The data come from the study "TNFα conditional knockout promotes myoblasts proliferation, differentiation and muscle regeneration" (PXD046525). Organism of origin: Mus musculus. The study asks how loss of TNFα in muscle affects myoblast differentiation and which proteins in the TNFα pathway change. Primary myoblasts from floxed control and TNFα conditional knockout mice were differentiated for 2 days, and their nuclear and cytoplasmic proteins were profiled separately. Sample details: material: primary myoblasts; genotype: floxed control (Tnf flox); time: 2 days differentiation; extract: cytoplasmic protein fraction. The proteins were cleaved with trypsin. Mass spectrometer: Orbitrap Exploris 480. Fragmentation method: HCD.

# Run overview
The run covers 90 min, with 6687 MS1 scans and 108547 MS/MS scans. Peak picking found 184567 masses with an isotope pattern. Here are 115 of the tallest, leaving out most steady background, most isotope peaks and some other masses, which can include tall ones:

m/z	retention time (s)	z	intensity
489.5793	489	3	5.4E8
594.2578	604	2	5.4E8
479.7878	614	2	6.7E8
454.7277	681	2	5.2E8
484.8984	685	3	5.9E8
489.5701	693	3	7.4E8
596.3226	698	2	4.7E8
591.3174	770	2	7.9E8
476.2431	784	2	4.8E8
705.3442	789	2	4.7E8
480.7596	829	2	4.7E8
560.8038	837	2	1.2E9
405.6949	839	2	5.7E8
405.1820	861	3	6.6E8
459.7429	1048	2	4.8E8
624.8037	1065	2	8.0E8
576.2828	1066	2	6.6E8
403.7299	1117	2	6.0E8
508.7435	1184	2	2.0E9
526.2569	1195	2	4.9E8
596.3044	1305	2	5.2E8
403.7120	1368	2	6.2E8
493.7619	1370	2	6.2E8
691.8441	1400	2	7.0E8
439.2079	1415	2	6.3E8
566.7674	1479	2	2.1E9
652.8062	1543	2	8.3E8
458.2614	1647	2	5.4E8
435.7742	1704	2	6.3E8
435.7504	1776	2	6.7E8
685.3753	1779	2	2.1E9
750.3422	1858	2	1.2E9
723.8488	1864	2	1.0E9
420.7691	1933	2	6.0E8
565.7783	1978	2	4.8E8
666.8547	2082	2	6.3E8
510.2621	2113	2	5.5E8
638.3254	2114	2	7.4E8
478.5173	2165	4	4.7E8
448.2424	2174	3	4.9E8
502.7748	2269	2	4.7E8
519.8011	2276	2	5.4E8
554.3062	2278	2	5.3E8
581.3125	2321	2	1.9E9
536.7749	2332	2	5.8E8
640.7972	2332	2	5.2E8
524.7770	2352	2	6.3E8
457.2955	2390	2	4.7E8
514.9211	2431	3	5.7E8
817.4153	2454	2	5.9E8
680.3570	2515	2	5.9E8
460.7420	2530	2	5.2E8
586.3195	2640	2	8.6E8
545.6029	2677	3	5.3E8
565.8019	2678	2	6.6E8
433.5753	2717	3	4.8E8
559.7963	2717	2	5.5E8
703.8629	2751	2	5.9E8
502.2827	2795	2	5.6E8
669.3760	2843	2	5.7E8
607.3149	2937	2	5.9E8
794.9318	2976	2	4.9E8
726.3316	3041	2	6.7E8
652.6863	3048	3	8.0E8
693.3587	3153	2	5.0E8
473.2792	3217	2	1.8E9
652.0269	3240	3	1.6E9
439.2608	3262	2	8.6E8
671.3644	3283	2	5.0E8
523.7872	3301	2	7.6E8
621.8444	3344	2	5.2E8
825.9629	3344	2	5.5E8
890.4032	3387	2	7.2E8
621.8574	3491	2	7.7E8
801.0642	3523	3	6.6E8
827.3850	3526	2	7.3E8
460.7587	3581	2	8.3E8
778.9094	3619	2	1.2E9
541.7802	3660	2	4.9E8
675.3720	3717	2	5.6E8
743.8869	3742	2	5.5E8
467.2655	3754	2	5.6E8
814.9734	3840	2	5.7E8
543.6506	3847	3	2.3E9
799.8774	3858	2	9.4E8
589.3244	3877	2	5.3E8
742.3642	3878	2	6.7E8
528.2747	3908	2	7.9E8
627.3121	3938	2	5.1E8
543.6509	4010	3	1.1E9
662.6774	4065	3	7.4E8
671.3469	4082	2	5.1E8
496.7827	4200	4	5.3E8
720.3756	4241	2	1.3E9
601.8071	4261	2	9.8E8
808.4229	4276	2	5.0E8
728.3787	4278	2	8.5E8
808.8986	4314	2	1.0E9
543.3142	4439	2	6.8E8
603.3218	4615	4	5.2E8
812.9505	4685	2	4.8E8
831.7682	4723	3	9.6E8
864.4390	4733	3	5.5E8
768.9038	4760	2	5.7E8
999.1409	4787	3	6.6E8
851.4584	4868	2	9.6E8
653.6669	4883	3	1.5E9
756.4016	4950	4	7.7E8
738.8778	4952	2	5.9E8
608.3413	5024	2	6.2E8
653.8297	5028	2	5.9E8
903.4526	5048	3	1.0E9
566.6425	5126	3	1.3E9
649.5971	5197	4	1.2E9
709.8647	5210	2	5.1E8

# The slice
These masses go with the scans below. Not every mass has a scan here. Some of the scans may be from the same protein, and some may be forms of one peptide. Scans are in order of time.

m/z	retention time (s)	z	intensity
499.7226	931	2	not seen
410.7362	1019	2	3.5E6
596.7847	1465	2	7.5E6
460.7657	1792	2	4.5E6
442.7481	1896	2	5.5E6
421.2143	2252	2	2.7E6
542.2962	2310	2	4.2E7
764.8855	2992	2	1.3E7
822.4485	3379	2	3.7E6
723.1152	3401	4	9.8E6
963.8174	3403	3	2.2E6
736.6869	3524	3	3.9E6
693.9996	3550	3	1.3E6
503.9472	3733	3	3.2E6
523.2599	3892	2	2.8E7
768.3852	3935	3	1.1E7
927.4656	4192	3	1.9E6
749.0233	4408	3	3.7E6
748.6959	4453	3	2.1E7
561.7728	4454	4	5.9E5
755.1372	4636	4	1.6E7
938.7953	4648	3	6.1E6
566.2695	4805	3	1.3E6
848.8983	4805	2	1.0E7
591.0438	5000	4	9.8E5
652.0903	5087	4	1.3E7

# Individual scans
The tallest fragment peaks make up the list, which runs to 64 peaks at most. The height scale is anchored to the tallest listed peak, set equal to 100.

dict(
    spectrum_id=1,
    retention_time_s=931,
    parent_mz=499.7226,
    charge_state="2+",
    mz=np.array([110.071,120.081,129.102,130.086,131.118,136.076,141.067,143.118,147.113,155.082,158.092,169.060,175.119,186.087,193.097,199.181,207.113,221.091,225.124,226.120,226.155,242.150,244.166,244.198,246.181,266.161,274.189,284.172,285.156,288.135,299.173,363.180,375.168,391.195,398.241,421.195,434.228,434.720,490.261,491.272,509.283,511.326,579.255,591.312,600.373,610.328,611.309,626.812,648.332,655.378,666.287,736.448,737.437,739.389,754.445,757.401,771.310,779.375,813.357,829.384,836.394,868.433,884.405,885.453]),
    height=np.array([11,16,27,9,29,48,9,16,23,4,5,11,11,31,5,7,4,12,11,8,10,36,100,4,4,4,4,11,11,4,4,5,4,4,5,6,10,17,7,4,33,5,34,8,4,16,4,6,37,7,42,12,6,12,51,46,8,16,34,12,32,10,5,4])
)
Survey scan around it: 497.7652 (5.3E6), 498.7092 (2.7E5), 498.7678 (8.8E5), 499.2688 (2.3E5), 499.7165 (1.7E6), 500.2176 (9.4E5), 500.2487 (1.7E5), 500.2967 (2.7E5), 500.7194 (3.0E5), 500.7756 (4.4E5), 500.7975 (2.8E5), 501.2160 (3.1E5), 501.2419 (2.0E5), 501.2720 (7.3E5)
Peptide matches: {"ANFSGMSER": 0.80}
Fragment matches: 120.08 (imm F), 158.09 (a2), 169.06 (b2-NH3), 175.12 (y1), 186.09 (b2), 391.20 (y3), 579.26 (y5), 666.29 (y6), 813.36 (y7)
Further peaks fit a co-eluting peptide: VGQLLKDPK (2+), giving 147.11 (y1), 244.17 (y2), 285.16 (b3), 398.24 (b4), 511.33 (b5), 600.37 (y5), 754.45 (b7)

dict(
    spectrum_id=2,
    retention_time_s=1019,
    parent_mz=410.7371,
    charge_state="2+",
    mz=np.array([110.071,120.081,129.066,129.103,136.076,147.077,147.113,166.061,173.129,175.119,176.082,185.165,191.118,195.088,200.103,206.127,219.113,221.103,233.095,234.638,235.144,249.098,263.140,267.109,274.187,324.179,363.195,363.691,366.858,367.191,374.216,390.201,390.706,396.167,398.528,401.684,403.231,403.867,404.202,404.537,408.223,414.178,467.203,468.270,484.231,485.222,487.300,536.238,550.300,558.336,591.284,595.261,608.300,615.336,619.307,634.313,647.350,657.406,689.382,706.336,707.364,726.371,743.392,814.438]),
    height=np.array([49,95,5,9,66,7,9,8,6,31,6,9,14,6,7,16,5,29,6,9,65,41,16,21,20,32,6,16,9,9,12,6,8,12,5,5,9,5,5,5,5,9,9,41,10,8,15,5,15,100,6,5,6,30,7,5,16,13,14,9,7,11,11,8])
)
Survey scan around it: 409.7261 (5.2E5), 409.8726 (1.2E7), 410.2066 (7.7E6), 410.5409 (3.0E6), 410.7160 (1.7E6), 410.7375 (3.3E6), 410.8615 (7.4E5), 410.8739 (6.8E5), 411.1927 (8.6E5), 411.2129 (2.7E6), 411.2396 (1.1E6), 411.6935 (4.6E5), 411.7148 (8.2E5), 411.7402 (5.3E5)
Peptide matches: {"YVALAQR": 0.99}
Fragment matches: 136.08 (imm Y), 175.12 (y1), 235.14 (a2), 263.14 (b2), 374.22 (y3), 487.30 (y4), 558.34 (y5), 657.41 (y6)

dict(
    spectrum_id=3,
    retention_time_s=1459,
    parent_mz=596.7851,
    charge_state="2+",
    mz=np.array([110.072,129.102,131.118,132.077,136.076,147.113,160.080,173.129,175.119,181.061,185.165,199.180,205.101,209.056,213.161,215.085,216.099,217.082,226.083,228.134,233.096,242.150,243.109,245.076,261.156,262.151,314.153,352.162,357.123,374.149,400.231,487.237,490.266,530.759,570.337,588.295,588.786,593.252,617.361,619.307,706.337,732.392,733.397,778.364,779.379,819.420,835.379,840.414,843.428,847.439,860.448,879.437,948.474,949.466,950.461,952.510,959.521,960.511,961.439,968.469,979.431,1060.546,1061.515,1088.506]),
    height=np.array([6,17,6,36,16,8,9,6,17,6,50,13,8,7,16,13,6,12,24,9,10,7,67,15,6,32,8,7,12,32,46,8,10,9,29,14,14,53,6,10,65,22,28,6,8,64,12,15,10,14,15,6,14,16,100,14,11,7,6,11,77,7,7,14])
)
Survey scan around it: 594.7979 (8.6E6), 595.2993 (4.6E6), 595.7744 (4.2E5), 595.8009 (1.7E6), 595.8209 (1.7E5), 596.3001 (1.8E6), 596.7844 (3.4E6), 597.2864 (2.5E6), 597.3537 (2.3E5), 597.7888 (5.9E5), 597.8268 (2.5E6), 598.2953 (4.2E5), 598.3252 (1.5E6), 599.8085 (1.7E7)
Peptide matches: {"NQMLISEDSR": 0.99}
Fragment matches: 175.12 (y1), 226.08 (b2-NH3), 243.11 (b2), 262.15 (y2), 357.12 (b3-NH3), 374.15 (b3), 487.24 (b4), 530.76 (y9-H2O²⁺), 593.25 (y5), 706.34 (y6), 819.42 (y7), 950.46 (y8)
Further peaks fit a co-eluting peptide: MTVQLETQNK (2+), giving 147.11 (y1), 233.10 (b2), 261.16 (y2), 490.27 (y4), 619.31 (y5), 732.39 (y6), 860.45 (y7), 959.52 (y8)

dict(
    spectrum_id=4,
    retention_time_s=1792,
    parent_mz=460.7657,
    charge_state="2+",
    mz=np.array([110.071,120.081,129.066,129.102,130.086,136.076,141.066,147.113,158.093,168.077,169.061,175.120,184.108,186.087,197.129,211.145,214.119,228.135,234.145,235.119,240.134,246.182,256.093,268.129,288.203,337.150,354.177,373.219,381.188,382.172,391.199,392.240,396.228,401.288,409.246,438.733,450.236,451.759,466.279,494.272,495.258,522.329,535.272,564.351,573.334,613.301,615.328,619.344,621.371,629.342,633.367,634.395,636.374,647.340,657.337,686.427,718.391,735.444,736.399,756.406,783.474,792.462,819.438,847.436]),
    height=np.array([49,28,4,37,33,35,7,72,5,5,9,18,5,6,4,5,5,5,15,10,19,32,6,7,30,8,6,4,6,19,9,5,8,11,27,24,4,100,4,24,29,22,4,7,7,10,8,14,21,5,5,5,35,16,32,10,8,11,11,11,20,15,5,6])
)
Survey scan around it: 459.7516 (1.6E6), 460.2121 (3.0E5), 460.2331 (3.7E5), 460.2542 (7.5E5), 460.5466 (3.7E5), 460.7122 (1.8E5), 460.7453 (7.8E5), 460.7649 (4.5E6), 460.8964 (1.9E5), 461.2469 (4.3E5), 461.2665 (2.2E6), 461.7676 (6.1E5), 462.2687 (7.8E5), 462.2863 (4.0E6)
Peptide matches: {"QGVNLYVK": 0.99}
Fragment matches: 129.10 (y1-H2O), 130.09 (y1-NH3), 136.08 (imm Y), 147.11 (y1), 158.09 (a2), 168.08 (b2-H2O), 169.06 (b2-NH3), 186.09 (b2), 214.12 (internal-VN), 228.14 (internal-NL), 246.18 (y2), 268.13 (b3-NH3), 381.19 (b4-H2O), 382.17 (b4-NH3), 391.20 (internal-NLY), 409.25 (y3), 451.76 (parent-H2O²⁺), 494.27 (b5-H2O), 495.26 (b5-NH3), 522.33 (y4), 619.34 (y5-NH3), 636.37 (y5), 657.34 (b6-H2O), 735.44 (y6), 756.41 (b7-H2O), 792.46 (y7)

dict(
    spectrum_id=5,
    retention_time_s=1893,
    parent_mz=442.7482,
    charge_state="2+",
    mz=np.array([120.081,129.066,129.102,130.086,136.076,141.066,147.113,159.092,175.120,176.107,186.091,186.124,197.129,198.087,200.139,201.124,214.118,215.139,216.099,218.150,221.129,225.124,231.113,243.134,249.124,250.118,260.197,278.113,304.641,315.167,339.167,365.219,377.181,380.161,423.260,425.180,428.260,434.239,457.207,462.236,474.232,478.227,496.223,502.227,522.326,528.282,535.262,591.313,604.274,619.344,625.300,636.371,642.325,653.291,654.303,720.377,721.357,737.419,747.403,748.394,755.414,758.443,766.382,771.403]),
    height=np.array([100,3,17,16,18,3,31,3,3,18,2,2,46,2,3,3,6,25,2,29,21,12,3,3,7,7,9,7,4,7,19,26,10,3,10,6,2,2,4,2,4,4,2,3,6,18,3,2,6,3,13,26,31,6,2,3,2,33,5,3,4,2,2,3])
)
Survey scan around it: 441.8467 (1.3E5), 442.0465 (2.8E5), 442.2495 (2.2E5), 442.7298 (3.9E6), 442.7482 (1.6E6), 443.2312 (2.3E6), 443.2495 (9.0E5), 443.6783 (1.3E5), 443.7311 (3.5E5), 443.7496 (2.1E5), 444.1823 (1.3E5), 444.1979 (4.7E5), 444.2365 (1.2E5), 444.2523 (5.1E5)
Peptide matches: {"FTNVYIK": 0.99}
Fragment matches: 120.08 (imm F), 129.10 (y1-H2O), 130.09 (y1-NH3), 136.08 (imm Y), 147.11 (y1), 186.12 (internal-NV-CO), 198.09 (internal-TN-H2O), 214.12 (internal-NV), 216.10 (internal-TN), 221.13 (a2), 231.11 (b2-H2O), 249.12 (b2), 260.20 (y2), 315.17 (internal-TNV), 377.18 (internal-NVY), 423.26 (y3), 434.24 (parent-NH3²⁺), 462.24 (b4), 478.23 (internal-TNVY), 522.33 (y4), 619.34 (y5-NH3), 625.30 (b5), 636.37 (y5), 720.38 (b6-H2O), 721.36 (b6-NH3), 737.42 (y6)

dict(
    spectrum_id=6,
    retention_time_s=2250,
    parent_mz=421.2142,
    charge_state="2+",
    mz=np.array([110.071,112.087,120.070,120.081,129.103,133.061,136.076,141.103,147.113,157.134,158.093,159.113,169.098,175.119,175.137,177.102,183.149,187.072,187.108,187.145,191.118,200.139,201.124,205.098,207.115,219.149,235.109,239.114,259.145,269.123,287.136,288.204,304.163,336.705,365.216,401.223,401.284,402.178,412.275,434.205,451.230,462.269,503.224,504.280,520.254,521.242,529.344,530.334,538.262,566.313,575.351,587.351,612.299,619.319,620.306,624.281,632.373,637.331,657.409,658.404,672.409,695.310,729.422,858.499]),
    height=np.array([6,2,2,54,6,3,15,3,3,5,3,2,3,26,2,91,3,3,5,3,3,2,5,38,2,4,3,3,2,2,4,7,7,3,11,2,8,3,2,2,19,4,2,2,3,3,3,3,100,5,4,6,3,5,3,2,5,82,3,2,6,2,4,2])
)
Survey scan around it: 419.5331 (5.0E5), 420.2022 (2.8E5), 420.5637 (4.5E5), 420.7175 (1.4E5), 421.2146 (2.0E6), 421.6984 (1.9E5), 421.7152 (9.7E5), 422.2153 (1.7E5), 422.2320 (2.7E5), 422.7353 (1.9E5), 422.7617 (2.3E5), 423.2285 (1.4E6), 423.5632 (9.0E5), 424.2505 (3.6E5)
Peptide matches: {"GFVSFER": 0.95}
Fragment matches: 112.09 (imm R-NH3), 120.08 (imm F), 158.09 (y1-NH3), 159.11 (internal-VS-CO), 169.10 (internal-VS-H2O), 175.12 (y1), 177.10 (a2), 187.11 (internal-VS), 205.10 (b2), 207.12 (internal-SF-CO), 235.11 (internal-SF), 287.14 (y2-NH3), 304.16 (b3), 434.21 (y3-NH3), 451.23 (y3), 520.25 (b5-H2O), 538.26 (b5), 619.32 (y5-H2O), 620.31 (y5-NH3), 637.33 (y5)

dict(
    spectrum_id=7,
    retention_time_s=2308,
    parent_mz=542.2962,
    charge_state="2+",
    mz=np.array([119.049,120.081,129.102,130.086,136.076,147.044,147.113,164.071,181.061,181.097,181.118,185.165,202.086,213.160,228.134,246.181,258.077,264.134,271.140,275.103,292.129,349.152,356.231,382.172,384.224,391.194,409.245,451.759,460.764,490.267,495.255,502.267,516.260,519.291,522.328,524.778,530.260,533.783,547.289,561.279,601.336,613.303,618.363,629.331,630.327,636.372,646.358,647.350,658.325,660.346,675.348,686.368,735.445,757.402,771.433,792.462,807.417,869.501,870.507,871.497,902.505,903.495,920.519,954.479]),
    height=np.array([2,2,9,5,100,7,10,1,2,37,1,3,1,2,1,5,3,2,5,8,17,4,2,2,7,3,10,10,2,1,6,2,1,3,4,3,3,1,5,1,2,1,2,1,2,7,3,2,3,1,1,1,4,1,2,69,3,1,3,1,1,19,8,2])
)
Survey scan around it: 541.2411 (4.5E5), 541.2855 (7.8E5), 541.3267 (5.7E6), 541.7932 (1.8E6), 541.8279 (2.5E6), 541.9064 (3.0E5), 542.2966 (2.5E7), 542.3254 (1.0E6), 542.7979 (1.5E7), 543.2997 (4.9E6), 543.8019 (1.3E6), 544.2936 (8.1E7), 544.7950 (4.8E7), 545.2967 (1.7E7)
Against scan 4, this peptide measures about 163.06 Da heavier. The peaks in common include that scan's y1, y2, y3, y4, y5, y6 and y7. Moved by the same mass: scan 4's b2 to 349.15 (b3 here).
Peptide matches: {"YQGVNLYVK": 0.99}
Fragment matches: 129.10 (y1-H2O), 130.09 (y1-NH3), 136.08 (imm Y), 147.11 (y1), 228.13 (internal-NL), 246.18 (y2), 264.13 (a2), 271.14 (internal-GVN), 275.10 (b2-NH3), 292.13 (b2), 349.15 (b3), 384.22 (internal-GVNL), 409.25 (y3), 460.76 (y8²⁺), 490.27 (internal-VNLY), 522.33 (y4), 533.78 (parent-NH3²⁺), 636.37 (y5), 647.35 (a6), 658.33 (b6-NH3), 675.35 (b6), 735.45 (y6), 792.46 (y7), 903.50 (y8-NH3), 920.52 (y8)

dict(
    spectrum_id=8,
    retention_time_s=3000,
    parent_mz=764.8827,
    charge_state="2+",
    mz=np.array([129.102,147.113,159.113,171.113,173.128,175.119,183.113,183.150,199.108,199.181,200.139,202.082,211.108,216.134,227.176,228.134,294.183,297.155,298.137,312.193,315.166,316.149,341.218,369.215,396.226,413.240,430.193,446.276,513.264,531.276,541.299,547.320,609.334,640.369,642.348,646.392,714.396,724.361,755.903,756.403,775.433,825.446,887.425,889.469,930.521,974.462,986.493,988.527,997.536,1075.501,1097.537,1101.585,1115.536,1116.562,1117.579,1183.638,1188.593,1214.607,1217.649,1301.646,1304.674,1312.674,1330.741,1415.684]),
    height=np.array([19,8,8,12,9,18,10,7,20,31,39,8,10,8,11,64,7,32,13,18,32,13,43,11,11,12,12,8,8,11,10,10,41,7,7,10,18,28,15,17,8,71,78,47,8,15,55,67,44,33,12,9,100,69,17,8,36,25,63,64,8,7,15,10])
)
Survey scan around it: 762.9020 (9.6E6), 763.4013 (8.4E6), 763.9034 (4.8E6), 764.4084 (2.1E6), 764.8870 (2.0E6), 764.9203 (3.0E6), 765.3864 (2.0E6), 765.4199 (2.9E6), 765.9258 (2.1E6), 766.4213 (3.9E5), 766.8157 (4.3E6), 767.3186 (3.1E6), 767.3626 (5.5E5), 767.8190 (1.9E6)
Peptide matches: {"INSVEVYDGTLYR": 0.90}
Fragment matches: 175.12 (y1), 200.14 (a2), 202.08 (internal-NS), 211.11 (b2-NH3), 228.13 (b2), 297.16 (b3-H2O), 298.14 (b3-NH3), 315.17 (b3), 316.15 (internal-SVE), 396.23 (b4-H2O), 430.19 (internal-NSVE), 609.33 (y5), 642.35 (b6), 724.36 (y6), 887.43 (y7), 986.49 (y8), 1115.54 (y9), 1214.61 (y10), 1301.65 (y11), 1415.68 (y12)
Further peaks fit a co-eluting peptide: TPITQVNEVTGTLR (2+), giving 199.11 (b2), 312.19 (b3), 413.24 (b4), 541.30 (b5), 547.32 (y5), 640.37 (b6), 646.39 (y6), 775.43 (y7), 889.47 (y8), 1217.65 (y11)

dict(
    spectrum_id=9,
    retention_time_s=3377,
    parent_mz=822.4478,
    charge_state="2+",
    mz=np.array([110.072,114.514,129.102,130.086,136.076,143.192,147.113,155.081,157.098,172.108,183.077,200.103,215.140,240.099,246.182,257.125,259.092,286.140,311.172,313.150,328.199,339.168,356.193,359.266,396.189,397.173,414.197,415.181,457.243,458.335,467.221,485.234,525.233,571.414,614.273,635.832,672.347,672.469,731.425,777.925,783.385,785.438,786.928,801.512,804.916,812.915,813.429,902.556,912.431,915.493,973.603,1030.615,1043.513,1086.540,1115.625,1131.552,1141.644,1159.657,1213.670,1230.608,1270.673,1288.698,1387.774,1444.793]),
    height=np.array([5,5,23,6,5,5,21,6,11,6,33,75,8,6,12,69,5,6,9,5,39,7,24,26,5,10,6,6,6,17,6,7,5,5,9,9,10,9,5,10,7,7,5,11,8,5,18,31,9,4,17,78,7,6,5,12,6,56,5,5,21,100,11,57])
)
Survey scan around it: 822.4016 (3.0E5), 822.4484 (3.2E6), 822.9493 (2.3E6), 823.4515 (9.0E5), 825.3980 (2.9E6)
Peptide matches: {"AQGVEEGATETLVLVK": 0.99}
Fragment matches: 129.10 (y1-H2O), 130.09 (y1-NH3), 147.11 (y1), 157.10 (internal-GV), 172.11 (a2), 183.08 (b2-NH3), 200.10 (b2), 215.14 (internal-TL), 240.10 (b3-NH3), 246.18 (y2), 257.13 (b3), 259.09 (internal-EE), 286.14 (internal-GVE), 328.20 (a4), 339.17 (b4-NH3), 356.19 (b4), 359.27 (y3), 414.20 (internal-QGVE), 415.18 (internal-GVEE), 457.24 (a5), 458.34 (y4), 467.22 (b5-H2O), 485.23 (b5), 571.41 (y5), 614.27 (b6), 672.47 (y6), 777.93 (y15-H2O²⁺), 786.93 (y15²⁺), 801.51 (y7), 902.56 (y8), 973.60 (y9), 1030.62 (y10), 1141.64 (y11-H2O), 1159.66 (y11), 1288.70 (y12), 1387.77 (y13), 1444.79 (y14)

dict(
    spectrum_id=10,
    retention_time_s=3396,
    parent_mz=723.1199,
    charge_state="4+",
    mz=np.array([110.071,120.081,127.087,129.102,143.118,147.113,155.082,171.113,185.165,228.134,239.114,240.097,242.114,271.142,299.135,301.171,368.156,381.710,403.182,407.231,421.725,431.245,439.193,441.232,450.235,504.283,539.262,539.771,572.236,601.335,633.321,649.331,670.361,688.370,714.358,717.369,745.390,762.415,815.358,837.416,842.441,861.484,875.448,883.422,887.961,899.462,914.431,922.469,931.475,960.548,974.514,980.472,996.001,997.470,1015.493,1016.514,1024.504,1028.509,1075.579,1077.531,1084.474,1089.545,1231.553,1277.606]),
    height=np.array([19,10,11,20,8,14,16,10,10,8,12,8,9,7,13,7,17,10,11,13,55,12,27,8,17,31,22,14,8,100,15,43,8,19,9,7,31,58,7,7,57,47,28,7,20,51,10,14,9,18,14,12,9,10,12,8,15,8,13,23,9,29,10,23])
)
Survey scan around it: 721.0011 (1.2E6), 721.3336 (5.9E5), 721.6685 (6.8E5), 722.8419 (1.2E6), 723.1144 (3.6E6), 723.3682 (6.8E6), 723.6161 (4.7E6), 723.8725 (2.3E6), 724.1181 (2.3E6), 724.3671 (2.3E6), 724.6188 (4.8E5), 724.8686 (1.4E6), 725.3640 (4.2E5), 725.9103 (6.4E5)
Peptide matches: {"HTEAPLLVVDKPVMEDSEGPGSPPPYK": 0.90}
Fragment matches: 110.07 (imm H), 127.09 (internal-GP-CO), 129.10 (y1-H2O), 147.11 (y1), 155.08 (internal-GP), 239.11 (b2), 242.11 (internal-PGS), 299.14 (internal-GPGS), 301.17 (y5²⁺), 368.16 (b3), 381.71 (b7²⁺), 407.23 (y3), 421.73 (y8²⁺), 431.25 (b8²⁺), 439.19 (b4), 441.23 (y9-H2O²⁺), 450.24 (y9²⁺), 504.28 (y4), 572.24 (internal-PVMED), 601.34 (y5), 649.33 (b6), 670.36 (y6-H2O), 688.37 (y6), 745.39 (y7), 762.42 (b7), 842.44 (y8), 861.48 (b8), 887.96 (b16²⁺), 899.46 (y9), 922.47 (b17-H2O²⁺), 931.48 (b17²⁺), 960.55 (b9), 996.00 (b18²⁺), 1015.49 (b19-H2O²⁺), 1024.50 (b19²⁺), 1028.51 (y10), 1075.58 (b10)

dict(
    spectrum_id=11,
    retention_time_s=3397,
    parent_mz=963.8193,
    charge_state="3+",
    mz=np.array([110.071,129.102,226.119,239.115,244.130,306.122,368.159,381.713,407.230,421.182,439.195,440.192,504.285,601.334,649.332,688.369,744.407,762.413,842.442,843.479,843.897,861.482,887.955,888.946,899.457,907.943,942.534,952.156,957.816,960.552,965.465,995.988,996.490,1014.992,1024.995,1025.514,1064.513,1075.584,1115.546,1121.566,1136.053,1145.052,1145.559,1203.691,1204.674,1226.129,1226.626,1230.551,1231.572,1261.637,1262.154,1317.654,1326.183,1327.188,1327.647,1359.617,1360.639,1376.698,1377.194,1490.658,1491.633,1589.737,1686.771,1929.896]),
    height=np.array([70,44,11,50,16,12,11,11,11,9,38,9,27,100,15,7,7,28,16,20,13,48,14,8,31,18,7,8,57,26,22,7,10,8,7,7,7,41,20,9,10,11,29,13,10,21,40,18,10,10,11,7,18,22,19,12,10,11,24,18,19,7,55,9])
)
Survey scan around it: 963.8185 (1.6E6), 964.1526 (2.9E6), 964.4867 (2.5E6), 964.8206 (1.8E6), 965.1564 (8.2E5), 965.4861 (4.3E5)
Same neutral mass as scan 10, in a different charge state and at about the same time. Shared peaks include scan 10's b16²⁺, b18²⁺, y3, y4, y5, y6, y8 and y9.
Peptide matches: {"HTEAPLLVVDKPVMEDSEGPGSPPPYK": 0.99}
Fragment matches: 110.07 (imm H), 129.10 (y1-H2O), 239.12 (b2), 244.13 (y4-NH3²⁺), 368.16 (b3), 381.71 (b7²⁺), 407.23 (y3), 421.18 (b4-H2O), 439.20 (b4), 504.29 (y4), 601.33 (y5), 649.33 (b6), 688.37 (y6), 744.41 (b7-H2O), 762.41 (b7), 842.44 (y8), 843.48 (b8-H2O), 843.90 (y16²⁺), 861.48 (b8), 887.96 (b16²⁺), 899.46 (y9), 907.94 (y17²⁺), 942.53 (b9-H2O), 957.82 (parent-H2O³⁺), 960.55 (b9), 965.47 (y18²⁺), 995.99 (b18²⁺), 996.49 (b18²⁺ isotope), 1014.99 (y19²⁺), 1064.51 (y20²⁺), 1075.58 (b10), 1115.55 (y11), 1136.05 (b22-H2O²⁺), 1145.05 (b22²⁺), 1145.56 (b22²⁺ isotope), 1203.69 (b11), 1226.13 (y23²⁺), 1226.63 (y23²⁺ isotope), 1230.55 (y12), 1261.64 (y24²⁺), 1317.65 (y25-NH3²⁺), 1326.18 (y25²⁺), 1359.62 (y13), 1376.70 (y26²⁺), 1377.19 (y26²⁺ isotope), 1490.66 (y14), 1589.74 (y15), 1686.77 (y16), 1929.90 (y18)

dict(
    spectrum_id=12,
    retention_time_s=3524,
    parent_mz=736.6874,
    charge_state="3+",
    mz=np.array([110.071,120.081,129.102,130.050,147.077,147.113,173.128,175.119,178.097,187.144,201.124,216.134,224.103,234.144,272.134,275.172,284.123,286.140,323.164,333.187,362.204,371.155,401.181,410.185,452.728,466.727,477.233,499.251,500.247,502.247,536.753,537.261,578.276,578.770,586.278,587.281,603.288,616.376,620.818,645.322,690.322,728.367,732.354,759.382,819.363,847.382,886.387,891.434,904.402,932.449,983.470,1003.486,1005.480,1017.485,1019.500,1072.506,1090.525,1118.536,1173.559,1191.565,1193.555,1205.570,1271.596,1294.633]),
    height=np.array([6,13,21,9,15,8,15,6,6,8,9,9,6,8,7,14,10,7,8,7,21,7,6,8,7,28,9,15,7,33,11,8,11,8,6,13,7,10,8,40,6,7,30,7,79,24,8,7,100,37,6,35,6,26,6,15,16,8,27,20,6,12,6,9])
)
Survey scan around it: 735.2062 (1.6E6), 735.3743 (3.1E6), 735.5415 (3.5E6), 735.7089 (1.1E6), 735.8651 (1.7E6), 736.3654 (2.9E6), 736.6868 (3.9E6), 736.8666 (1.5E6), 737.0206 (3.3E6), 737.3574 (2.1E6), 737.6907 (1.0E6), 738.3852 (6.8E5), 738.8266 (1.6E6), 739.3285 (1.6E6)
Peptide matches: {"DRPSFSEIASTLGDSPADSKQ": 0.99}
Fragment matches: 120.08 (imm F), 130.05 (y1-NH3), 147.08 (y1), 216.13 (internal-SK), 272.13 (b2), 275.17 (y2), 284.12 (internal-PAD), 286.14 (internal-LGD), 323.16 (y6²⁺), 362.20 (y3), 371.16 (internal-DSPA), 401.18 (b7-H2O²⁺), 410.19 (b7²⁺), 466.73 (b8²⁺), 477.23 (y4), 499.25 (internal-PADSK), 502.25 (b9²⁺), 536.75 (b10-H2O²⁺), 587.28 (b11-H2O²⁺), 603.29 (b5), 645.32 (y6), 690.32 (b6), 732.35 (y7), 819.36 (b7), 847.38 (y8), 886.39 (y9-H2O), 904.40 (y9), 932.45 (b8), 1003.49 (b9), 1017.49 (y10), 1072.51 (b10-H2O), 1090.53 (b10), 1118.54 (y11), 1173.56 (b11-H2O), 1191.57 (b11), 1205.57 (y12)

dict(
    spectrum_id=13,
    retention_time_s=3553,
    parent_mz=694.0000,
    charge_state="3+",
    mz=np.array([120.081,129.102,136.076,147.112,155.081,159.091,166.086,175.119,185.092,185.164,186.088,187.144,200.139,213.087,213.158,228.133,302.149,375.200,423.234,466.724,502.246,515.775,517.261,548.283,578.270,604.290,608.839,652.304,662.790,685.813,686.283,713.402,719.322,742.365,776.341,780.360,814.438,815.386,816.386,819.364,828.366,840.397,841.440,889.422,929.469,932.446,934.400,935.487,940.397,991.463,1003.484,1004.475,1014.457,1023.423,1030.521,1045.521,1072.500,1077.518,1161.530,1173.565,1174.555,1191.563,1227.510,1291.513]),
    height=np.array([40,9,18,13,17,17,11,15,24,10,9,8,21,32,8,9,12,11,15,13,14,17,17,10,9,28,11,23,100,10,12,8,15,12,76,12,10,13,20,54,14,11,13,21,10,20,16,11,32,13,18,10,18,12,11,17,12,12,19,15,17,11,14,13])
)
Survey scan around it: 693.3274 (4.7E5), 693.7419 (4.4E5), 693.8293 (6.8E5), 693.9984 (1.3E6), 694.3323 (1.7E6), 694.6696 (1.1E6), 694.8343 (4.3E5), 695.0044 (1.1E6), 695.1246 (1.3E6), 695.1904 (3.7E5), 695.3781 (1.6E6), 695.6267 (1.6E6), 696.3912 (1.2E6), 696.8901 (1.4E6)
Against scan 12, the neutral mass is about 128.06 Da lighter. Shared peaks include that scan's b7, b8, b8²⁺, b9, b9²⁺ and b11. Moved by the same mass: scan 12's y2 to 147.11 (y1 here), y6 to 517.26 (y5 here), y7 to 604.29 (y6 here), y8 to 719.32 (y7 here), y9 to 776.34 (y8 here).
Peptide matches: {"DRPSFSEIASTLGDSPADSK": 0.99}
Fragment matches: 120.08 (imm F), 129.10 (y1-H2O), 147.11 (y1), 166.09 (y3-H2O²⁺), 302.15 (b5²⁺), 466.72 (b8²⁺), 502.25 (b9²⁺), 517.26 (y5), 604.29 (y6), 719.32 (y7), 776.34 (y8), 819.36 (b7), 889.42 (y9), 932.45 (b8), 1003.48 (b9), 1072.50 (b10-H2O), 1077.52 (y11), 1173.57 (b11-H2O), 1191.56 (b11)

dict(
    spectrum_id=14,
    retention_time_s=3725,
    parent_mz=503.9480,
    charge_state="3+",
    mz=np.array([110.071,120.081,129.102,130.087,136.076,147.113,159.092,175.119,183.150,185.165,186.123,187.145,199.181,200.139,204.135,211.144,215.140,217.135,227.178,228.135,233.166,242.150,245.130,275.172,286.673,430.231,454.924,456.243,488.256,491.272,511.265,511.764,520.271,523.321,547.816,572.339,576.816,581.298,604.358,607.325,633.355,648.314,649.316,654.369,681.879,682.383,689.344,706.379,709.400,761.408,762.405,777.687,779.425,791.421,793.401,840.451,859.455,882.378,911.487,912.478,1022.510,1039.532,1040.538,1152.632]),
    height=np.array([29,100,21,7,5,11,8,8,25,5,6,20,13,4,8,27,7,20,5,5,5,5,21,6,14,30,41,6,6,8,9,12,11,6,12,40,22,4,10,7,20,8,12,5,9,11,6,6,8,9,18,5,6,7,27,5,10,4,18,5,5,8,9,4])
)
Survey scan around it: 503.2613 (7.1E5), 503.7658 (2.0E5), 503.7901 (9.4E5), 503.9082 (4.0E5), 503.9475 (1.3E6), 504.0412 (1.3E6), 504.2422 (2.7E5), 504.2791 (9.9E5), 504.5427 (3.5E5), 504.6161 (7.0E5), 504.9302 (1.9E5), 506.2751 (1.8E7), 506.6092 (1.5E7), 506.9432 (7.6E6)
Peptide matches: {"FPLIQAMHPSLAGK": 0.99}
Fragment matches: 110.07 (imm H), 120.08 (imm F), 129.10 (y1-H2O), 130.09 (y1-NH3), 147.11 (y1), 183.15 (internal-PL-CO), 186.12 (y2-H2O), 199.18 (internal-LI-CO), 204.14 (y2), 211.14 (internal-PL), 217.14 (a2), 227.18 (internal-LI), 242.15 (internal-IQ), 245.13 (b2), 275.17 (y3), 286.67 (y6²⁺), 454.92 (y13³⁺), 456.24 (y9²⁺), 511.27 (y10-H2O²⁺), 511.76 (y10-NH3²⁺), 520.27 (y10²⁺), 523.32 (internal-PLIQA), 572.34 (y6), 576.82 (y11²⁺), 633.36 (y12²⁺), 654.37 (internal-PLIQAM), 681.88 (y13²⁺), 682.38 (y13²⁺ isotope), 709.40 (y7), 840.45 (y8), 911.49 (y9), 1022.51 (y10-NH3), 1039.53 (y10), 1040.54 (y10 isotope), 1152.63 (y11)

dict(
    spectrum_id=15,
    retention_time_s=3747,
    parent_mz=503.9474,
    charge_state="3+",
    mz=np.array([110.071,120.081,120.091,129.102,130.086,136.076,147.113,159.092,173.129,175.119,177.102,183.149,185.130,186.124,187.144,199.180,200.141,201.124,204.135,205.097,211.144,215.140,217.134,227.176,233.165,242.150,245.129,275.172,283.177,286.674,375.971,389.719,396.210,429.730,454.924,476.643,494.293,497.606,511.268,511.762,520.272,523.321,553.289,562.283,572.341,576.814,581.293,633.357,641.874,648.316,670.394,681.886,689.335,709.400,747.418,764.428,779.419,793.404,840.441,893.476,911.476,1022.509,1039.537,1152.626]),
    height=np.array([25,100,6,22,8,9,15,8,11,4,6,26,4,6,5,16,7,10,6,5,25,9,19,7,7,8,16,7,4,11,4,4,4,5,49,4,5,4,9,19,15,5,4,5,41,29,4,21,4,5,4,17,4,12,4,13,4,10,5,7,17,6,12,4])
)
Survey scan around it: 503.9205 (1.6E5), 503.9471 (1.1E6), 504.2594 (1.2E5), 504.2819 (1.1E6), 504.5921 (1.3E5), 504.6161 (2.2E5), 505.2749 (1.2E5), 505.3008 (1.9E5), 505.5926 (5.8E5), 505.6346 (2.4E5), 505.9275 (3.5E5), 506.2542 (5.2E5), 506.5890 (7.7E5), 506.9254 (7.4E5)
Same precursor as scan 14 and at about the same time. Shared peaks include scan 14's y9, y10, y10²⁺, y11, y11²⁺, y12²⁺, y13²⁺ and y13³⁺.
Peptide matches: {"FPLIQAMHPSLAGK": 0.99}
Fragment matches: 110.07 (imm H), 120.08 (imm F), 129.10 (y1-H2O), 130.09 (y1-NH3), 147.11 (y1), 173.13 (internal-SL-CO), 183.15 (internal-PL-CO), 185.13 (internal-LA), 186.12 (y2-H2O), 199.18 (internal-LI-CO), 201.12 (internal-SL), 204.14 (y2), 211.14 (internal-PL), 217.13 (a2), 227.18 (internal-LI), 242.15 (internal-IQ), 245.13 (b2), 275.17 (y3), 286.67 (y6²⁺), 454.92 (y13³⁺), 511.27 (y10-H2O²⁺), 511.76 (y10-NH3²⁺), 520.27 (y10²⁺), 523.32 (internal-PLIQA), 572.34 (y6), 576.81 (y11²⁺), 633.36 (y12²⁺), 670.39 (b6), 681.89 (y13²⁺), 709.40 (y7), 840.44 (y8), 893.48 (y9-H2O), 911.48 (y9), 1022.51 (y10-NH3), 1039.54 (y10), 1152.63 (y11)

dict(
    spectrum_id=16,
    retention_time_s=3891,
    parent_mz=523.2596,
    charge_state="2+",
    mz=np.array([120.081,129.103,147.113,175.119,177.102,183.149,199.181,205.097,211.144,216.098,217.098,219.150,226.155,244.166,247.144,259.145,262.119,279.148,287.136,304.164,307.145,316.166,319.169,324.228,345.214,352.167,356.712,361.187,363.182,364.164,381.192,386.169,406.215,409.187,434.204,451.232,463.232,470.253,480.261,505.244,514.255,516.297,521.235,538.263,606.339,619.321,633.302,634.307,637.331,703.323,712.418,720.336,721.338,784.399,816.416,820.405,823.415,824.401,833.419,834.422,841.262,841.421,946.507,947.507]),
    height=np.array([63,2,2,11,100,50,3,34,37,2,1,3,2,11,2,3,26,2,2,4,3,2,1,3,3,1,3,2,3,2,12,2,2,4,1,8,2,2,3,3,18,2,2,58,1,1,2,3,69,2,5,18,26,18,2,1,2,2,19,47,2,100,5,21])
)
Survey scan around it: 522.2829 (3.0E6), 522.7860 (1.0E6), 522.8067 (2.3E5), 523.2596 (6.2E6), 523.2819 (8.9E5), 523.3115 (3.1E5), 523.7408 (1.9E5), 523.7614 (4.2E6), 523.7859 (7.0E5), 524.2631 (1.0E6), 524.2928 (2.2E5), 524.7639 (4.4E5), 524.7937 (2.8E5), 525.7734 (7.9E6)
Compared with scan 6, this peptide measures about 204.09 Da heavier. Shared peaks include scan 6's b2, y1, y3 and y5.
Peptide matches: {"GFGFVSFER": 0.99}
Fragment matches: 120.08 (imm F), 175.12 (y1), 177.10 (a2), 205.10 (b2), 219.15 (internal-FV-CO), 247.14 (internal-FV), 262.12 (b3), 287.14 (y2-NH3), 304.16 (y2), 319.17 (y5²⁺), 352.17 (internal-FGF), 381.19 (a4), 409.19 (b4), 434.20 (y3-NH3), 451.23 (y3), 514.26 (parent-H2O²⁺), 521.24 (y4-NH3), 538.26 (y4), 619.32 (y5-H2O), 637.33 (y5), 784.40 (y6), 823.42 (y7-H2O), 824.40 (y7-NH3), 841.42 (y7)

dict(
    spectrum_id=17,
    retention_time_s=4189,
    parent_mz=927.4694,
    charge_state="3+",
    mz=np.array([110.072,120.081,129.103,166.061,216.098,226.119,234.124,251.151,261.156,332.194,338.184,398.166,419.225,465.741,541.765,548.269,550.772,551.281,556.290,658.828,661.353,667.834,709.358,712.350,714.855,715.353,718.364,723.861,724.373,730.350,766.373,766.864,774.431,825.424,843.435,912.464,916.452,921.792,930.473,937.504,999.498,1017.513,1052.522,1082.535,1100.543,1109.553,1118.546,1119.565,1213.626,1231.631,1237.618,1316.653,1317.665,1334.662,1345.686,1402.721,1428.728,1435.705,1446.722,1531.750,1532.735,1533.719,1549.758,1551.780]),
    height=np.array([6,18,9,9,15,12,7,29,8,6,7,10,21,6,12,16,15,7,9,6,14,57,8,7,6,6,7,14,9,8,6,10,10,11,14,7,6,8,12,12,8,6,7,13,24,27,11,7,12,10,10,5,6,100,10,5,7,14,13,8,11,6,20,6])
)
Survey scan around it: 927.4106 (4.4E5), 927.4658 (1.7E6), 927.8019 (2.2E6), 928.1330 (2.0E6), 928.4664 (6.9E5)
Peptide matches: {"IHSAFSSLSSTINTPQGDYLLESANK": 0.90}
Fragment matches: 110.07 (imm H), 120.08 (imm F), 129.10 (y1-H2O), 216.10 (internal-NT), 226.12 (internal-PQ), 251.15 (b2), 261.16 (y2), 332.19 (y3), 338.18 (b3), 398.17 (internal-PQGD), 419.23 (y4), 465.74 (b9²⁺), 548.27 (y5), 550.77 (b11-H2O²⁺), 556.29 (b5), 658.83 (y12-H2O²⁺), 661.35 (y6), 667.83 (y12²⁺), 709.36 (y13-H2O²⁺), 712.35 (b7-H2O), 714.86 (b14-H2O²⁺), 715.35 (b14-NH3²⁺), 718.36 (y13²⁺), 723.86 (b14²⁺), 730.35 (b7), 766.37 (y14-H2O²⁺), 766.86 (y14-NH3²⁺), 774.43 (y7), 825.42 (b8-H2O), 843.44 (b8), 912.46 (b9-H2O), 921.79 (parent-NH3³⁺), 930.47 (b9), 937.50 (y8), 999.50 (b10-H2O), 1017.51 (b10), 1052.52 (y9), 1100.54 (b11-H2O), 1109.55 (y10), 1118.55 (b11), 1213.63 (b12-H2O), 1231.63 (b12), 1237.62 (y11), 1316.65 (y12-H2O), 1317.67 (y12-H2O isotope), 1334.66 (y12), 1345.69 (b13), 1428.73 (b14-H2O), 1435.71 (y13), 1446.72 (b14), 1531.75 (y14-H2O), 1532.74 (y14-NH3), 1549.76 (y14)

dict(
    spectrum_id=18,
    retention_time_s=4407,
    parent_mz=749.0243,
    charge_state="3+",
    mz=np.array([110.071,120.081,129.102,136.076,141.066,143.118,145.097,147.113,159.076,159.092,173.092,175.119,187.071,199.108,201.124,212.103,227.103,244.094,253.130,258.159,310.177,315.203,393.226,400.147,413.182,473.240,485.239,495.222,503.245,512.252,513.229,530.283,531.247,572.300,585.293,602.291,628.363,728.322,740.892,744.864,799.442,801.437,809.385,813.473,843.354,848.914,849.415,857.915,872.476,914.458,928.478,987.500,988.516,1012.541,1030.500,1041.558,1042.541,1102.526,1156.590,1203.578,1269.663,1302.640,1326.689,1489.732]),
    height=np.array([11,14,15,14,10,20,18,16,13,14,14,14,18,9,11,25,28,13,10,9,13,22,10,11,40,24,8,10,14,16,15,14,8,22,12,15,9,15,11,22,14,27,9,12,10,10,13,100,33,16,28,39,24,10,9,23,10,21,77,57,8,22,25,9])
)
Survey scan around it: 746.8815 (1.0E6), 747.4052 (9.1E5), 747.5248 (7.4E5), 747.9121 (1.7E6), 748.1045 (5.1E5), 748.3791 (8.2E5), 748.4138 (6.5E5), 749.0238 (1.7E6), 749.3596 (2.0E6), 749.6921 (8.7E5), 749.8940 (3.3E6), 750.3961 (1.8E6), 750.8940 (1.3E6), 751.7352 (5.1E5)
Peptide matches: {"ADGSSLPEWVTDN[+0.9840]AGTLHFAR": 0.99}
Fragment matches: 110.07 (imm H), 120.08 (imm F), 159.08 (a2), 159.09 (imm W), 175.12 (y1), 187.07 (b2), 199.11 (internal-PE-CO), 201.12 (internal-SL), 227.10 (internal-PE), 244.09 (b3), 393.23 (y3), 400.15 (b5-H2O), 413.18 (internal-PEW), 503.25 (a6), 512.25 (internal-PEWV), 513.23 (b6-H2O), 530.28 (y4), 531.25 (b6), 602.29 (y11²⁺), 728.32 (internal-PEWVTD), 744.86 (y13²⁺), 801.44 (y7), 809.39 (y14²⁺), 848.91 (y15-H2O²⁺), 849.42 (y15-H2O²⁺ isotope), 857.92 (y15²⁺), 872.48 (y8), 914.46 (y16²⁺), 987.50 (y9), 1102.53 (y10), 1203.58 (y11), 1302.64 (y12)

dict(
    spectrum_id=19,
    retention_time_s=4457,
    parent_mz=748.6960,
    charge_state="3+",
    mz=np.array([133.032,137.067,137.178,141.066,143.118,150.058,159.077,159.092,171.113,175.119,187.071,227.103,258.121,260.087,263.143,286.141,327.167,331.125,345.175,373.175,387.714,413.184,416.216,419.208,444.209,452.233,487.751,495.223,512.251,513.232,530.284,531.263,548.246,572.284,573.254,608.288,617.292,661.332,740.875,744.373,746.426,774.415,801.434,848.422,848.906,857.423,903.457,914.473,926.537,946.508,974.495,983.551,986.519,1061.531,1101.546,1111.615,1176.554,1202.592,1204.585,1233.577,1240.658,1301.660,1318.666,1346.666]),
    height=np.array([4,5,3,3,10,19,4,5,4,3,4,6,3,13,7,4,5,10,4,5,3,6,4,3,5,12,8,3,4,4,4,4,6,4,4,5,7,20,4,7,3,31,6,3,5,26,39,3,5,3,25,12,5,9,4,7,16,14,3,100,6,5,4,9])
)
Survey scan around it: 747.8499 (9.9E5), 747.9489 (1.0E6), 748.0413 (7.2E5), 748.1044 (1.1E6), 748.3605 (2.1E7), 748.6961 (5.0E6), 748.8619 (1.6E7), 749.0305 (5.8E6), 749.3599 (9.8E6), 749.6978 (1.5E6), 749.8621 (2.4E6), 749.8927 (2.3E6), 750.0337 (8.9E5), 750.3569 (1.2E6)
Against scan 18, the neutral mass is about 0.98 Da lighter. The peaks in common include that scan's b2, y1, y4 and y7. Moved by the same mass, divided by the ion's charge: scan 18's y9 to 986.52, y10 to 1101.55, y11 to 1202.59, y12 to 1301.66, y13²⁺ to 744.37.
Peptide matches: {"ADGSSLPEWVTDNAGTLHFAR": 0.99}
Fragment matches: 159.08 (a2), 159.09 (imm W), 175.12 (y1), 187.07 (b2), 331.13 (b4), 513.23 (b6-H2O), 530.28 (y4), 744.37 (y13²⁺), 801.43 (y7), 848.42 (y15-H2O²⁺), 848.91 (y15-NH3²⁺), 857.42 (y15²⁺), 986.52 (y9), 1101.55 (y10), 1202.59 (y11), 1301.66 (y12)
Further peaks fit a co-eluting peptide: WAEGAGPLEVLAER (2+), giving 926.54 (y8), 983.55 (y9), 1111.62 (y11), 1240.66 (y12)

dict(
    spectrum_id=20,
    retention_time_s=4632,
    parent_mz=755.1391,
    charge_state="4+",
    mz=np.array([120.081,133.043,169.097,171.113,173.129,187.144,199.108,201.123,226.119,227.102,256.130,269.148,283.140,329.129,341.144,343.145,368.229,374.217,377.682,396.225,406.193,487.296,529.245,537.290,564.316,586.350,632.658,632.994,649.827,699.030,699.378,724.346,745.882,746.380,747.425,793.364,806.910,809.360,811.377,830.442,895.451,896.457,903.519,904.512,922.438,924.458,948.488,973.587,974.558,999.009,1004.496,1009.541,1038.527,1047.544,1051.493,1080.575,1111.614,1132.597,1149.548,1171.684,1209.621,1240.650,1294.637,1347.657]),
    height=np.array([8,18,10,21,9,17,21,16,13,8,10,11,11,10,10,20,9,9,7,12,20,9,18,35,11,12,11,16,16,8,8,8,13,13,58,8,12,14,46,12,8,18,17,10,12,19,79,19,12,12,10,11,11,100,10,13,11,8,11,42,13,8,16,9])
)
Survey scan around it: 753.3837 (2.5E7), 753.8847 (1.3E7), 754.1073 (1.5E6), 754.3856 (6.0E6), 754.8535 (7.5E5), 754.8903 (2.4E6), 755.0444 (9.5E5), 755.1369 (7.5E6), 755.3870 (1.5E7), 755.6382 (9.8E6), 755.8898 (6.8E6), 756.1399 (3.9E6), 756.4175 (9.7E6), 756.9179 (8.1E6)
Peptide matches: {"VTC[+57.0215]PAPQGLPTPSVWWEHAGVPLPAHGR": 0.99}
Fragment matches: 133.04 (imm C(cam)), 169.10 (internal-PA), 171.11 (internal-GL), 173.13 (a2), 199.11 (internal-PT), 201.12 (b2), 226.12 (internal-PQ), 269.15 (y5²⁺), 283.14 (internal-PQG), 329.13 (internal-C[+57.0215]PA), 343.15 (b3-H2O), 374.22 (y7²⁺), 396.23 (internal-PQGL), 529.25 (b5), 537.29 (y5), 564.32 (internal-PAPQGL), 632.66 (y17³⁺), 632.99 (y17³⁺ isotope), 747.43 (y7), 793.36 (b8-H2O), 806.91 (y14²⁺), 811.38 (b8), 830.44 (y23³⁺), 903.52 (y9), 924.46 (b9), 948.49 (y17²⁺), 974.56 (y10), 999.01 (y18²⁺), 1004.50 (b10-NH3), 1038.53 (y19-H2O²⁺), 1047.54 (y19²⁺), 1111.61 (y11), 1132.60 (y21²⁺), 1240.65 (y12)

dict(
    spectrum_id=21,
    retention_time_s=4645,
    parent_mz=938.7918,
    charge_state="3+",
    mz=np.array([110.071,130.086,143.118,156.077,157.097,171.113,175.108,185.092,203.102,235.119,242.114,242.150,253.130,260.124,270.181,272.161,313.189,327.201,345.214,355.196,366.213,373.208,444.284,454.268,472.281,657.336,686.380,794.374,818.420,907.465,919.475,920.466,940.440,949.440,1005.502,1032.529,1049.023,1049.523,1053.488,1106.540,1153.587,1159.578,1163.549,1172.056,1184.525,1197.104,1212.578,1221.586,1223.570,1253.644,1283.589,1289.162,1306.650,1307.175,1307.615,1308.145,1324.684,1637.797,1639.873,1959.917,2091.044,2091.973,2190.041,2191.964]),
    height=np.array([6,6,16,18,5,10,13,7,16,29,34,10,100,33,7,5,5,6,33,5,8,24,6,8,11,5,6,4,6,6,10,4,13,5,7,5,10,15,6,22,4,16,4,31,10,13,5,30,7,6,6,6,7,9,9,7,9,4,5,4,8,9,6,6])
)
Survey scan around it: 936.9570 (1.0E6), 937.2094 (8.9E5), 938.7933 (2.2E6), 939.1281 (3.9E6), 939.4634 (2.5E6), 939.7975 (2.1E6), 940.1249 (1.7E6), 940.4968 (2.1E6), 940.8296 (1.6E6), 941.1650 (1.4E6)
Peptide matches: none found

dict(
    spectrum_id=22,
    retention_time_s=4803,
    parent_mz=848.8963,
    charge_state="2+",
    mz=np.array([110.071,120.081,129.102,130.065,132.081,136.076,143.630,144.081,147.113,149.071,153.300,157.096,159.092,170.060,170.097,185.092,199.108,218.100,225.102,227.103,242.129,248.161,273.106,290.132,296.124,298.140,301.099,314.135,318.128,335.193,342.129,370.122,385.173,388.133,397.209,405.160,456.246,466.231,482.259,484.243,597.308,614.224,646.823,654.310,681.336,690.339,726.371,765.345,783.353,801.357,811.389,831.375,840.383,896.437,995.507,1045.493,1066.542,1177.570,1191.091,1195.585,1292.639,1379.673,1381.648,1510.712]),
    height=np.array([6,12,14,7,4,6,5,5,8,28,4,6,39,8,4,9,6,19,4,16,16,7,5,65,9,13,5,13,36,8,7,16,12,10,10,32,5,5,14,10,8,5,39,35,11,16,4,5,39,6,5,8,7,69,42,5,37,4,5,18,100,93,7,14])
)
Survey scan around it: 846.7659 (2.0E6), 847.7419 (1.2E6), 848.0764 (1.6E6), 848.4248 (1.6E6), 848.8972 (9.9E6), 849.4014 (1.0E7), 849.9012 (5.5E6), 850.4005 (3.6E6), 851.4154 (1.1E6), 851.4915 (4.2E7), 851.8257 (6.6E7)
Peptide matches: {"WMSPEAVLEGDFSTK": 0.99}
Fragment matches: 120.08 (imm F), 129.10 (y1-H2O), 147.11 (y1), 157.10 (internal-SP-CO), 159.09 (imm W), 185.09 (internal-SP), 199.11 (internal-PE-CO), 227.10 (internal-PE), 248.16 (y2), 290.13 (a2), 296.12 (internal-SPE-H2O), 298.14 (internal-PEA), 314.14 (internal-SPE), 318.13 (b2), 335.19 (y3), 385.17 (internal-SPEA), 397.21 (internal-PEAV), 405.16 (b3), 482.26 (y4), 646.82 (y12²⁺), 654.31 (y6), 681.34 (y13-H2O²⁺), 690.34 (y13²⁺), 765.35 (y7-H2O), 783.35 (y7), 801.36 (b7), 840.38 (parent-NH3²⁺), 896.44 (y8), 995.51 (y9), 1066.54 (y10), 1177.57 (y11-H2O), 1195.59 (y11), 1292.64 (y12), 1379.67 (y13), 1510.71 (y14)

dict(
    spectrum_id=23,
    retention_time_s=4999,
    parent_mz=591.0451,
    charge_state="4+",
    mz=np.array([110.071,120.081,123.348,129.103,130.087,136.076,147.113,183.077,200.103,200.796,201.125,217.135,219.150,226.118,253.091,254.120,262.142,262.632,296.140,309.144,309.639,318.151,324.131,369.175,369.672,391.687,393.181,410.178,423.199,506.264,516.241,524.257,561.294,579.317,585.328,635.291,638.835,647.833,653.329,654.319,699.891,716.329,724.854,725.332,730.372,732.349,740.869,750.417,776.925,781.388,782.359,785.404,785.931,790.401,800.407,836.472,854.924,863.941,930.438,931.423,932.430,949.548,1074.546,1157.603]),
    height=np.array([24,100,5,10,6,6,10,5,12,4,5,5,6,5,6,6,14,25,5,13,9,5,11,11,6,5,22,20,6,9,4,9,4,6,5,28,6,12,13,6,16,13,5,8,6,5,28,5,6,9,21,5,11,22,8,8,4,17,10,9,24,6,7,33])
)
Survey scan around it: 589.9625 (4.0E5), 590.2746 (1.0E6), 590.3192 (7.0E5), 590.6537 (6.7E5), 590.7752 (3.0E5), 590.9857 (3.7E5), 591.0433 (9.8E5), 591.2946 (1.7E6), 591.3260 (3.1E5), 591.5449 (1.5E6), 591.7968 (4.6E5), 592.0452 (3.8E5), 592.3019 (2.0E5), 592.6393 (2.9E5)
Peptide matches: {"TGHGGPQFVADHPFLFFIMDK": 0.99}
Fragment matches: 110.07 (imm H), 120.08 (imm F), 129.10 (y1-H2O), 130.09 (y1-NH3), 147.11 (y1), 226.12 (internal-PQ), 253.09 (internal-DH), 254.12 (b6²⁺), 262.14 (y2), 296.14 (b3), 309.14 (b7-H2O²⁺), 309.64 (b7-NH3²⁺), 318.15 (b7²⁺), 324.13 (internal-ADH), 391.69 (b8²⁺), 393.18 (y3), 410.18 (b5), 423.20 (internal-VADH), 506.26 (y4), 579.32 (y9²⁺), 635.29 (b7), 638.84 (y10-H2O²⁺), 647.83 (y10²⁺), 653.33 (y5), 716.33 (b14-NH3²⁺), 732.35 (y12-NH3²⁺), 740.87 (y12²⁺), 781.39 (b15²⁺), 782.36 (b8), 790.40 (y13²⁺), 800.41 (y6), 854.92 (b16²⁺), 863.94 (y14²⁺), 1157.60 (y9)

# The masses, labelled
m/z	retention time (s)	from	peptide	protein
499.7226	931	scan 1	ANFSGMSER (uncertain)	Serpinb2, if the peptide is right
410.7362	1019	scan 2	YVALAQR	Pabpc1 (or a close relative)
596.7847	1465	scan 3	NQMLISEDSR	Ptk7
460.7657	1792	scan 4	QGVNLYVK	Pabpc1 (or a close relative)
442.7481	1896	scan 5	FTNVYIK	Pabpc1
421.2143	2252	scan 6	GFVSFER	Pabpc1
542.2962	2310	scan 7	YQGVNLYVK	Pabpc1 (or a close relative)
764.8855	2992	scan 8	INSVEVYDGTLYR	Ptk7
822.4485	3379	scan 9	AQGVEEGATETLVLVK	Ptk7
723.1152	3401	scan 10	HTEAPLLVVDKPVMEDSEGPGSPPPYK	Ptk7
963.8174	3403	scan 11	HTEAPLLVVDKPVMEDSEGPGSPPPYK	Ptk7
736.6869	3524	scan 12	DRPSFSEIASTLGDSPADSKQ	Ptk7
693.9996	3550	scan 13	DRPSFSEIASTLGDSPADSK	Ptk7
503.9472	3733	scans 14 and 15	FPLIQAMHPSLAGK	Pabpc1
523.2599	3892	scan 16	GFGFVSFER	Pabpc1
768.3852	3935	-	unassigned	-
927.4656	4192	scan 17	IHSAFSSLSSTINTPQGDYLLESANK	Serpinb2
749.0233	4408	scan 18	ADGSSLPEWVTDN[+0.9840]AGTLHFAR	Ptk7
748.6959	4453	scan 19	ADGSSLPEWVTDNAGTLHFAR	Ptk7
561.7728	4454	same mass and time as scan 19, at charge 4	ADGSSLPEWVTDNAGTLHFAR	Ptk7
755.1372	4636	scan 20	VTC[+57.0215]PAPQGLPTPSVWWEHAGVPLPAHGR	Ptk7
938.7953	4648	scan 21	unassigned	-
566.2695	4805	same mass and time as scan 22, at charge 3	WMSPEAVLEGDFSTK	Ptk7
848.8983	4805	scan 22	WMSPEAVLEGDFSTK	Ptk7
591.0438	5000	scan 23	TGHGGPQFVADHPFLFFIMDK	Serpinb2
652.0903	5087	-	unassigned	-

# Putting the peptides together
- Scans 2, 4, 5, 6, 7, 14, 15 and 16: 7 peptides of Polyadenylate-binding protein 1 (Pabpc1, P29341). These scans cover residues 190-196, 232-240, 291-299, 364-370 and 567-580 of its 636 residues. 3 of the peptides could also come from a close relative.
- Scans 3, 8, 9, 10, 11, 12, 13, 18, 19, 20 and 22: 9 peptides of Inactive tyrosine-protein kinase 7 (Ptk7, Q8BKG3). These scans cover residues 333-360, 440-449, 460-472, 531-551, 666-692, 807-822, 964-978 and 1042-1062 of its 1062 residues.
- Scans 17 and 23: 2 peptides of Plasminogen activator inhibitor 2, macrophage (Serpinb2, P12388). These scans cover residues 103-128 and 381-401 of its 415 residues. Scan 1 may belong here too.